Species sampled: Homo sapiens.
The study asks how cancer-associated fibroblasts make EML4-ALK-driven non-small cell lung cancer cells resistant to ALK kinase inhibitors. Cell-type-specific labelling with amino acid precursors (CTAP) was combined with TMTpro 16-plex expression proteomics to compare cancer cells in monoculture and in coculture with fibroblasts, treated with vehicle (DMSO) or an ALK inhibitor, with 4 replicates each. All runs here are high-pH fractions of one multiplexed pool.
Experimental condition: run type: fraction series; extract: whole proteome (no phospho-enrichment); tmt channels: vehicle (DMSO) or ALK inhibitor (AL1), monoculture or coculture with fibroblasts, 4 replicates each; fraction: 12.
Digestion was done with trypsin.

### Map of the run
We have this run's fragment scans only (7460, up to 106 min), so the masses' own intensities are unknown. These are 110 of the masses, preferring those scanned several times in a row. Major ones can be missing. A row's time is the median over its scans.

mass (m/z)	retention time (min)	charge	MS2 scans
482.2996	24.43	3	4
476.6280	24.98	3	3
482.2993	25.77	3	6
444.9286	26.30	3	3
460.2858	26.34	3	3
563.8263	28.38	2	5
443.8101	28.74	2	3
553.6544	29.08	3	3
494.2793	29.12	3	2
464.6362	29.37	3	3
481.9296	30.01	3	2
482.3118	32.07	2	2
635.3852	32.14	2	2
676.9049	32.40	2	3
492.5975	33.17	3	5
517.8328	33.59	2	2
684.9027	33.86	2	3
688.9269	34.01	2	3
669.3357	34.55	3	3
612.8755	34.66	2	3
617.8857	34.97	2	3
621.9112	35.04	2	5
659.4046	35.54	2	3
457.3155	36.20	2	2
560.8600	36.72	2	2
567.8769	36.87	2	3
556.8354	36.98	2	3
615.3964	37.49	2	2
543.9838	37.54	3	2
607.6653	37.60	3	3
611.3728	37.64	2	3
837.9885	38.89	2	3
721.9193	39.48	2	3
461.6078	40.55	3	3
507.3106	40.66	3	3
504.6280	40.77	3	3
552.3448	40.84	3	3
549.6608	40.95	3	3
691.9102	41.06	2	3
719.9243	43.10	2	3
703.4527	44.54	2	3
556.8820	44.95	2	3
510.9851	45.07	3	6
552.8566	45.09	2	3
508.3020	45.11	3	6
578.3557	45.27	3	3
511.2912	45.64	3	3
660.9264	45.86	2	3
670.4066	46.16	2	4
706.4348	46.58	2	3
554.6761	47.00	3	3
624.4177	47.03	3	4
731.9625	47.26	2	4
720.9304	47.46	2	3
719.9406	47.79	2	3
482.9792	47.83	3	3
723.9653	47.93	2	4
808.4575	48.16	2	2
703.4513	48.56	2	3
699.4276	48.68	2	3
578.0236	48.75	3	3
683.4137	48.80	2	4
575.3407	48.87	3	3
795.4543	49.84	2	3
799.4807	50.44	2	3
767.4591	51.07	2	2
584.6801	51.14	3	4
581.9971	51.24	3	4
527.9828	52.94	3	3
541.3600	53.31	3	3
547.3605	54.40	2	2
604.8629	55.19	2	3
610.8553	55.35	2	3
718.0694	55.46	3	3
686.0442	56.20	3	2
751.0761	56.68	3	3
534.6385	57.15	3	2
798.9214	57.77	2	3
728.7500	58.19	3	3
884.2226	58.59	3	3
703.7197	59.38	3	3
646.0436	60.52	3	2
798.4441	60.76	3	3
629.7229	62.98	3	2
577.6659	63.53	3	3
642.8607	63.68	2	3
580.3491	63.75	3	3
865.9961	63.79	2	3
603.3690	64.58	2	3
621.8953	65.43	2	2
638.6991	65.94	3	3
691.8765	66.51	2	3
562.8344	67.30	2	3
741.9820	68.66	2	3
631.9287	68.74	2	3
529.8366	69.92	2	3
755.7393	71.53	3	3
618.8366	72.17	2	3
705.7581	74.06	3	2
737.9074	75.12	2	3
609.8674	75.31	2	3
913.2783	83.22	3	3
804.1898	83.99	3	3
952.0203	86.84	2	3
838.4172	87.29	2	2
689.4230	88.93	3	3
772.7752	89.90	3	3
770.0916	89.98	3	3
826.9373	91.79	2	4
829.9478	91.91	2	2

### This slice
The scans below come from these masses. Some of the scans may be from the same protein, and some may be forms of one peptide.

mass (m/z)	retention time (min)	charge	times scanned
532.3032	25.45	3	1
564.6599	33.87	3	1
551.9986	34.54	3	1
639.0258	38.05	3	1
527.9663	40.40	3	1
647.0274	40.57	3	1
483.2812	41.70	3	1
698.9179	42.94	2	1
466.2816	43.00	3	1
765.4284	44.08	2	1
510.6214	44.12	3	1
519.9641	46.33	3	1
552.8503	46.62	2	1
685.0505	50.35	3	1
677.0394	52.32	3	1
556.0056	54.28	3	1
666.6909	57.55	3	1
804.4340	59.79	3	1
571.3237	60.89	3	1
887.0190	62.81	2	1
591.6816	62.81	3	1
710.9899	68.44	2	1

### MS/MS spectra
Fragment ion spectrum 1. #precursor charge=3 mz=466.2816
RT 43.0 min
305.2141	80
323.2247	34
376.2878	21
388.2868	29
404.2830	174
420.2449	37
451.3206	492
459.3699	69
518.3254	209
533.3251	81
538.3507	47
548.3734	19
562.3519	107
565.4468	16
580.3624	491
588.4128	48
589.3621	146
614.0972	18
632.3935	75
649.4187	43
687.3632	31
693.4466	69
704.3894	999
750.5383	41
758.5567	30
Candidates:
1. [+304.2071]-VNADIEK[+304.2071] 99%
Assignments: 451.3206 y_1; 580.3624 y_2; 693.4466 y_3; 404.2830 b_1; 518.3254 b_2; 589.3621 b_3; 704.3894 b_4; 562.3519 y_2-H2O; 687.3632 b_4-NH3; 376.2878 a_1; 305.2141 whole tag

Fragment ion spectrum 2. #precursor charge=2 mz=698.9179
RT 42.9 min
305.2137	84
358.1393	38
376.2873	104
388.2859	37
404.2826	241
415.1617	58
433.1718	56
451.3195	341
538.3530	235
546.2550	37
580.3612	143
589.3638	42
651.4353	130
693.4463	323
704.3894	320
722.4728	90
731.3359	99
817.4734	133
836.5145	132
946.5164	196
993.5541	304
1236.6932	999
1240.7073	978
Same neutral mass as scan 1, in a different charge state and at about the same time. Recurring here: scan 1's b_1, b_3, b_4, y_1, y_2 and y_3.
Candidates:
1. [+304.2071]-VNADIEK[+304.2071] 99%
Assignments: 451.3195 y_1; 580.3612 y_2; 693.4463 y_3; 993.5541 y_6; 404.2826 b_1; 589.3638 b_3; 704.3894 b_4; 817.4734 b_5; 946.5164 b_6; 376.2873 a_1; 305.2137 whole tag

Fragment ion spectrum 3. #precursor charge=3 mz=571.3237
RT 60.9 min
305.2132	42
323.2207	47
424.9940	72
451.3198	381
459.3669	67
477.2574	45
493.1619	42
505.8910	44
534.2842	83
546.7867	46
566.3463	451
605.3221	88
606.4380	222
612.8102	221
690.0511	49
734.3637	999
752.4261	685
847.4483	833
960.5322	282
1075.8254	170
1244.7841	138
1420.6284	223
Candidates:
1. [+304.2071]-GDGAELIWDK[+304.2071] 99%
Assignments: 451.3198 y_1; 566.3463 y_2; 752.4261 y_3; 477.2574 b_2; 534.2842 b_3; 605.3221 b_4; 734.3637 b_5; 847.4483 b_6; 960.5322 b_7; 305.2132 whole tag

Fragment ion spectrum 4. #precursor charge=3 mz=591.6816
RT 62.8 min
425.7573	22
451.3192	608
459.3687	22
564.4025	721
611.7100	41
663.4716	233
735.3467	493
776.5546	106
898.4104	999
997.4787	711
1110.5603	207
Candidates:
1. [+304.2071]-EEGDYVLVLK[+304.2071] 99%
Assignments: 451.3192 y_1; 564.4025 y_2; 663.4716 y_3; 776.5546 y_4; 735.3467 b_4; 898.4104 b_5; 997.4787 b_6; 1110.5603 b_7

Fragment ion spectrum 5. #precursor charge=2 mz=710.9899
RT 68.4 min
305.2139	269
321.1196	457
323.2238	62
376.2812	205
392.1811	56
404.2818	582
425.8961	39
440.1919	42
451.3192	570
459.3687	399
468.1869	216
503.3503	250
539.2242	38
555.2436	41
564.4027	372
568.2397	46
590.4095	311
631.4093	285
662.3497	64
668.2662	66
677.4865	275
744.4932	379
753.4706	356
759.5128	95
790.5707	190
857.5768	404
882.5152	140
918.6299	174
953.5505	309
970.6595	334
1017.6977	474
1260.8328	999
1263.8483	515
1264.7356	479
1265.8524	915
Candidates:
1. [+304.2071]-VVQILLK[+304.2071] 75%
2. [+304.2071]-VVQLLLK[+304.2071] 10%
3. [+304.2071]-VVQILIK[+304.2071] 10%
Assignments (first sequence): 451.3192 y_1; 564.4027 y_2; 677.4865 y_3; 790.5707 y_4; 918.6299 y_5; 1017.6977 y_6; 404.2818 b_1; 503.3503 b_2; 631.4093 b_3; 744.4932 b_4; 857.5768 b_5; 970.6595 b_6; 305.2139 whole tag

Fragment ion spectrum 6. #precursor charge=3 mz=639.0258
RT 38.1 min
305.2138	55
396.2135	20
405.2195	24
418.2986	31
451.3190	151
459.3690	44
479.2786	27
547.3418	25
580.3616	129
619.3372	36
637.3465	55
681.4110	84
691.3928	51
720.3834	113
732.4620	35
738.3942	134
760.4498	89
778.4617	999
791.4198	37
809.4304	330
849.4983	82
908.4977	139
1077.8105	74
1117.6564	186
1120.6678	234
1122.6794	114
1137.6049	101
Candidates:
1. [+304.2071]-SSASTAVSAAPTEK[+304.2071] 99%
Assignments: 451.3190 y_1; 580.3616 y_2; 681.4110 y_3; 778.4617 y_4; 849.4983 y_5; 479.2786 b_2; 637.3465 b_4; 738.3942 b_5; 809.4304 b_6; 908.4977 b_7; 1137.6049 b_10; 760.4498 y_4-H2O; 619.3372 b_4-H2O; 720.3834 b_5-H2O; 791.4198 b_6-H2O; 305.2138 whole tag

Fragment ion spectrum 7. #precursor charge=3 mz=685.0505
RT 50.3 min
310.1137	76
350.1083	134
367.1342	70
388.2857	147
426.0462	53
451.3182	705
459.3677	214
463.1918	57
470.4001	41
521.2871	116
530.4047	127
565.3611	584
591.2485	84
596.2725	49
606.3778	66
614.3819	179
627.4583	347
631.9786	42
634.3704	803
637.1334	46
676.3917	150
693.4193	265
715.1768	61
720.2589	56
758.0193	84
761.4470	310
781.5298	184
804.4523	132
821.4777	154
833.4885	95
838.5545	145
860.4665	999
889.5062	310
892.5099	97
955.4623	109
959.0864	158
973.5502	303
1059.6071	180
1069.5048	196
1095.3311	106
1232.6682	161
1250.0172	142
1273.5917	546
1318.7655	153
Candidates:
1. [+304.2071]-ESLPELSTAQQNK[+304.2071] 99%
Assignments: 451.3182 y_1; 565.3611 y_2; 693.4193 y_3; 821.4777 y_4; 892.5099 y_5; 521.2871 b_2; 634.3704 b_3; 860.4665 b_5; 973.5502 b_6; 1232.6682 b_9; 676.3917 y_3-NH3; 804.4523 y_4-NH3; 606.3778 a_3

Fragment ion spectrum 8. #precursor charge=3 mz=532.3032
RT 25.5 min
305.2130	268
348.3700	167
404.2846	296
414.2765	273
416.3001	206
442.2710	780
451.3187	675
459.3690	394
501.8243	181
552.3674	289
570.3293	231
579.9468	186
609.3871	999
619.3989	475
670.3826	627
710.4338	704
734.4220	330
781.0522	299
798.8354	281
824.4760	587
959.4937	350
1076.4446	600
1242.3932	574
Candidates:
1. [+304.2071]-VEHTNTGTK[+304.2071] 90%
Assignments: 451.3187 y_1; 552.3674 y_2; 609.3871 y_3; 710.4338 y_4; 824.4760 y_5; 404.2846 b_1; 670.3826 b_3; 305.2130 whole tag

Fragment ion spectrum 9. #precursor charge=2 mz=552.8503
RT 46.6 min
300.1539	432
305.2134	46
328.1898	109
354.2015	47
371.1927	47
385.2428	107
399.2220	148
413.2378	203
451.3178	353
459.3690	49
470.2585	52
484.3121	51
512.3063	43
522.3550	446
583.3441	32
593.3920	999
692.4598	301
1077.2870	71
Candidates:
1. ALDLVAAK[+304.2071] 99%
Assignments: 451.3178 y_1; 522.3550 y_2; 593.3920 y_3; 692.4598 y_4; 300.1539 b_3; 413.2378 b_4; 512.3063 b_5; 583.3441 b_6; 385.2428 a_4; 484.3121 a_5; 399.2220 internal-DLVA; 305.2134 whole tag

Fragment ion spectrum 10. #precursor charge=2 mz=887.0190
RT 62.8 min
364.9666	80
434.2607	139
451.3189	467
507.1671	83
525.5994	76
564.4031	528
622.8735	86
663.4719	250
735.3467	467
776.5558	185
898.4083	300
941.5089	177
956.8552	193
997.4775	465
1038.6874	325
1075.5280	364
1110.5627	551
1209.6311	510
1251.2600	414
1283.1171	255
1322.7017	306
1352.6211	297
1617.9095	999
The same neutral mass as scan 4, at another charge and at about the same time. The peaks in common include that scan's b_4, b_5, b_6, b_7, y_1, y_2, y_3 and y_4.
Candidates:
1. [+304.2071]-EEGDYVLVLK[+304.2071] 99%
Assignments: 451.3189 y_1; 564.4031 y_2; 663.4719 y_3; 776.5558 y_4; 1038.6874 y_6; 434.2607 b_1; 735.3467 b_4; 898.4083 b_5; 997.4775 b_6; 1110.5627 b_7; 1209.6311 b_8

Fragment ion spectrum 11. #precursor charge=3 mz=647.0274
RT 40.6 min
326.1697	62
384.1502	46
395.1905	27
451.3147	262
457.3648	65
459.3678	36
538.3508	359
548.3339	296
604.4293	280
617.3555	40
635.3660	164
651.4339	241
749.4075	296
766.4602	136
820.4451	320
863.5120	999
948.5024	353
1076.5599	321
Candidates:
1. [+304.2071]-GSVSNAQQPDLSK[+304.2071] 99%
Assignments: 451.3147 y_1; 538.3508 y_2; 651.4339 y_3; 766.4602 y_4; 863.5120 y_5; 548.3339 b_3; 635.3660 b_4; 749.4075 b_5; 820.4451 b_6; 948.5024 b_7; 1076.5599 b_8; 617.3555 b_4-H2O; 326.1697 internal-PDL

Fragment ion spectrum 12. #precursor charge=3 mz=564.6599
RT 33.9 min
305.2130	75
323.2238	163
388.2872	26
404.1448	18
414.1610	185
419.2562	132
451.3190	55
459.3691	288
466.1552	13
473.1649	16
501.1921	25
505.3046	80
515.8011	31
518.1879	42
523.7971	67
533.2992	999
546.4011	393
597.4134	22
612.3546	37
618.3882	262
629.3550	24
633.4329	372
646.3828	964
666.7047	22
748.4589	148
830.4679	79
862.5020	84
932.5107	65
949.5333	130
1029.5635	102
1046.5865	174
Candidates:
1. [+304.2071]-NGGIYEGVFK[+304.2071] 35%
2. other 65%
Assignments: 451.3190 y_1; 1046.5865 y_6; 523.7971 y_6 2+; 419.2562 b_1; 533.2992 b_3; 646.3828 b_4; 1029.5635 y_6-NH3; 629.3550 b_4-NH3; 505.3046 a_3; 618.3882 a_4; 305.2130 whole tag

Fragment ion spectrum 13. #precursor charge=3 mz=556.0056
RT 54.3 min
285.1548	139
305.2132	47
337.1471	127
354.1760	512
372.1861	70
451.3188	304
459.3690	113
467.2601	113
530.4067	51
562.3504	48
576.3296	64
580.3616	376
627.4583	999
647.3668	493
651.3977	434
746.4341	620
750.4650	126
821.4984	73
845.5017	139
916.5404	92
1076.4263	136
Candidates:
1. [+304.2071]-AEAAVVAVAEK[+304.2071] 99%
Assignments: 451.3188 y_1; 580.3616 y_2; 651.3977 y_3; 750.4650 y_4; 821.4984 y_5; 576.3296 b_3; 647.3668 b_4; 746.4341 b_5; 845.5017 b_6; 916.5404 b_7; 562.3504 y_2-H2O; 305.2132 whole tag

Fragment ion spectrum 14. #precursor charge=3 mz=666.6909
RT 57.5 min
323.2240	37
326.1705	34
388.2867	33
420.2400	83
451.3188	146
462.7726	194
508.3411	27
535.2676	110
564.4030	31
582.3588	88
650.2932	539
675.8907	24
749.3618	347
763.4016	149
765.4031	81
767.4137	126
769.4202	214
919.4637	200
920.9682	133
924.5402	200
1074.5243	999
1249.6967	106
Candidates:
1. [+304.2071]-DDDVPLDWRMK[+304.2071] 99%
Assignments: 451.3188 y_1; 582.3588 y_2; 924.5402 y_4; 462.7726 y_4 2+; 1249.6967 y_7; 420.2400 b_1; 535.2676 b_2; 650.2932 b_3; 749.3618 b_4; 1074.5243 b_7; 326.1705 internal-PLD

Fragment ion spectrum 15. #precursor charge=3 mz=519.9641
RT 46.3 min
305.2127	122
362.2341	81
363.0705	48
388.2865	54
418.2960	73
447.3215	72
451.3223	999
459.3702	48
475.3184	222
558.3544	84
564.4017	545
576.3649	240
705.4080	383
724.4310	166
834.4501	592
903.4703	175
Candidates:
1. [+304.2071]-GITEEC[+57.0215]LK[+304.2071] 99%
Assignments: 451.3223 y_1; 564.4017 y_2; 724.4310 y_3; 362.2341 b_1; 475.3184 b_2; 576.3649 b_3; 705.4080 b_4; 834.4501 b_5; 558.3544 b_3-H2O; 447.3215 a_2; 305.2127 whole tag

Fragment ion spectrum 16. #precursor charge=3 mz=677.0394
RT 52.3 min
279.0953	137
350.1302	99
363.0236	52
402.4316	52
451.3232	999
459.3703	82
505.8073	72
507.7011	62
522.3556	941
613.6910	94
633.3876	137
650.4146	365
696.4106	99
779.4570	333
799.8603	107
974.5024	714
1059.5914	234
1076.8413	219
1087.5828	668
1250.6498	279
Candidates:
1. YDAIRINQLYEQAK[+304.2071] 99%
Assignments: 451.3232 y_1; 522.3556 y_2; 650.4146 y_3; 779.4570 y_4; 279.0953 b_2; 350.1302 b_3; 974.5024 b_8; 1087.5828 b_9; 1250.6498 b_10; 633.3876 y_3-NH3; 1059.5914 a_9

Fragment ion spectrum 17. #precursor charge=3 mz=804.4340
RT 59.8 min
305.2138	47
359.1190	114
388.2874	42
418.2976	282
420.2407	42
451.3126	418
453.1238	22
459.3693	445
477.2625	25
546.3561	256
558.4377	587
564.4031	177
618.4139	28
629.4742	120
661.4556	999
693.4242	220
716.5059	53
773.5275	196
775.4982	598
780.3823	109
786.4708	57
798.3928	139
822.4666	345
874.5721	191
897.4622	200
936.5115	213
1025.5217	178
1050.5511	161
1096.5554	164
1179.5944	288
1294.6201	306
Candidates:
1. [+304.2071]-IQFENNEDQDVNPLK[+304.2071] 90%
Assignments: 564.4031 y_2; 661.4556 y_3; 775.4982 y_4; 874.5721 y_5; 418.2976 b_1; 546.3561 b_2; 693.4242 b_3; 822.4666 b_4; 936.5115 b_5; 1050.5511 b_6; 1179.5944 b_7; 1294.6201 b_8; 359.1190 internal-NED; 305.2138 whole tag

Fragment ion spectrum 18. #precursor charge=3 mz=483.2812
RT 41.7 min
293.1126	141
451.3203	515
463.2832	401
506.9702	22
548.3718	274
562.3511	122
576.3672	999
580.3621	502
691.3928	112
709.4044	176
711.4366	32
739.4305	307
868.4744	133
Candidates:
1. [+304.2071]-TGIYEEK[+304.2071] 99%
Assignments: 451.3203 y_1; 580.3621 y_2; 709.4044 y_3; 463.2832 b_2; 576.3672 b_3; 739.4305 b_4; 868.4744 b_5; 562.3511 y_2-H2O; 691.3928 y_3-H2O; 548.3718 a_3; 711.4366 a_4; 293.1126 internal-YE

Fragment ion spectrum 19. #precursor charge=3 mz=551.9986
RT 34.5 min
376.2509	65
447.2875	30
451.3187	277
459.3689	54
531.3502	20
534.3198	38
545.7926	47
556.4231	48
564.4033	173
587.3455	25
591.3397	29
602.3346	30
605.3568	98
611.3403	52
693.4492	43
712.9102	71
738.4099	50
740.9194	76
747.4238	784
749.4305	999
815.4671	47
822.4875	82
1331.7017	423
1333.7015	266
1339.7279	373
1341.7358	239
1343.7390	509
Candidates:
1. [+304.2071]-AASAAREELK[+304.2071] 99%
Assignments: 451.3187 y_1; 564.4033 y_2; 693.4492 y_3; 822.4875 y_4; 376.2509 b_1; 447.2875 b_2; 534.3198 b_3; 605.3568 b_4; 545.7926 b_8 2+; 602.3346 b_9 2+; 587.3455 b_4-H2O; 815.4671 b_6-NH3

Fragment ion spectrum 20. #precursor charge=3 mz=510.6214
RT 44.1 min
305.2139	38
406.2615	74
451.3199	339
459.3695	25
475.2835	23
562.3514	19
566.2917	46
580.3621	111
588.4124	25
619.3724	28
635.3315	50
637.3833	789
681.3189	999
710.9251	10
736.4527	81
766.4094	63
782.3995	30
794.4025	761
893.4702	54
Candidates:
1. [+304.2071]-TC[+57.0215]DLVGEK[+304.2071] 99%
Assignments: 451.3199 y_1; 580.3621 y_2; 637.3833 y_3; 736.4527 y_4; 406.2615 b_1; 566.2917 b_2; 681.3189 b_3; 794.4025 b_4; 893.4702 b_5; 562.3514 y_2-H2O; 619.3724 y_3-H2O; 766.4094 a_4; 305.2139 whole tag

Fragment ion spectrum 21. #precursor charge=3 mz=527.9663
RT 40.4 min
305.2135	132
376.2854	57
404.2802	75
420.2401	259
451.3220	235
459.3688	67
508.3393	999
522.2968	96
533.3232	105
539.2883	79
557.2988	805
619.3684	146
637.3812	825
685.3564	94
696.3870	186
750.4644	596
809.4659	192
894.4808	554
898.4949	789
Candidates:
1. [+304.2071]-DHQFLEGK[+304.2071] 99%
Assignments: 451.3220 y_1; 508.3393 y_2; 637.3812 y_3; 750.4644 y_4; 420.2401 b_1; 557.2988 b_2; 685.3564 b_3; 619.3684 y_3-H2O; 539.2883 b_2-H2O; 305.2135 whole tag

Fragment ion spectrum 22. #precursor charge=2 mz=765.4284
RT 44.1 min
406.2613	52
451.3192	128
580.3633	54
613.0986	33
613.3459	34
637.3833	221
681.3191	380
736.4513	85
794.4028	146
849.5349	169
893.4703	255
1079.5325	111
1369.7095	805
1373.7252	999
Same neutral mass as scan 20, in a different charge state and at about the same time. Recurring here: that scan's b_1, b_3, b_4, b_5, y_1, y_2, y_3 and y_4.
Candidates:
1. [+304.2071]-TC[+57.0215]DLVGEK[+304.2071] 99%
Assignments: 451.3192 y_1; 580.3633 y_2; 637.3833 y_3; 736.4513 y_4; 849.5349 y_5; 406.2613 b_1; 681.3191 b_3; 794.4028 b_4; 893.4703 b_5; 1079.5325 b_7

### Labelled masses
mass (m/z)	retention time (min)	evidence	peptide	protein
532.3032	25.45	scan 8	[+304.2071]-VEHTNTGTK[+304.2071]	PYGL
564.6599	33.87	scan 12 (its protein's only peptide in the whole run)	[+304.2071]-NGGIYEGVFK[+304.2071] (only a guess)	ATXN2, if the peptide is right (rests on one peptide)
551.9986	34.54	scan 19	[+304.2071]-AASAAREELK[+304.2071]	LMNB2
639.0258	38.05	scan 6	[+304.2071]-SSASTAVSAAPTEK[+304.2071]	NR3C1
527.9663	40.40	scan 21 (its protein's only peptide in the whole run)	[+304.2071]-DHQFLEGK[+304.2071]	NUDCD1 (rests on one peptide)
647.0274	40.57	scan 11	[+304.2071]-GSVSNAQQPDLSK[+304.2071]	NR3C1
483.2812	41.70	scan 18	[+304.2071]-TGIYEEK[+304.2071]	CANX
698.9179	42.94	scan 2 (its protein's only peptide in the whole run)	[+304.2071]-VNADIEK[+304.2071]	NSDHL (rests on one peptide)
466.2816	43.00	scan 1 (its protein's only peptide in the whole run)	[+304.2071]-VNADIEK[+304.2071]	NSDHL (rests on one peptide)
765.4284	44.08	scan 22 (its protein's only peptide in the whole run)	[+304.2071]-TC[+57.0215]DLVGEK[+304.2071]	M6PR (rests on one peptide)
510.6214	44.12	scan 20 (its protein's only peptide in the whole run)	[+304.2071]-TC[+57.0215]DLVGEK[+304.2071]	M6PR (rests on one peptide)
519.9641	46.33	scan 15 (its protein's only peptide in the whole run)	[+304.2071]-GITEEC[+57.0215]LK[+304.2071]	ACIN1 (rests on one peptide)
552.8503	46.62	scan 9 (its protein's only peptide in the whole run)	ALDLVAAK[+304.2071]	PSMD3 (rests on one peptide)
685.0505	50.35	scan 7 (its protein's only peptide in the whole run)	[+304.2071]-ESLPELSTAQQNK[+304.2071]	COPS7B (rests on one peptide)
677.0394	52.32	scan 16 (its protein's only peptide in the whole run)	YDAIRINQLYEQAK[+304.2071]	FERMT2 (rests on one peptide)
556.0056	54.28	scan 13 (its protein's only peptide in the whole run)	[+304.2071]-AEAAVVAVAEK[+304.2071]	SELENOH (rests on one peptide)
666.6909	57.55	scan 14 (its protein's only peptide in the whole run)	[+304.2071]-DDDVPLDWRMK[+304.2071]	PAPSS2 (rests on one peptide)
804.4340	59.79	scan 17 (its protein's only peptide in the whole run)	[+304.2071]-IQFENNEDQDVNPLK[+304.2071]	ELP1 (rests on one peptide)
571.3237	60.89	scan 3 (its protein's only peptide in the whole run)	[+304.2071]-GDGAELIWDK[+304.2071]	UBA2 (rests on one peptide)
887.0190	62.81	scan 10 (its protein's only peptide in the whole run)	[+304.2071]-EEGDYVLVLK[+304.2071]	MLEC (rests on one peptide)
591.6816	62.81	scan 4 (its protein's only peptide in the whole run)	[+304.2071]-EEGDYVLVLK[+304.2071]	MLEC (rests on one peptide)
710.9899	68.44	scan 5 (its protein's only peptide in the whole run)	[+304.2071]-VVQILLK[+304.2071] (I or L uncertain)	TRPA1 (or a close relative) (rests on one peptide)

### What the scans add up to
- Scans 6 and 11: 2 peptides of Glucocorticoid receptor (NR3C1, P04150). These scans cover residues 68-80 and 141-154 of its 777 residues.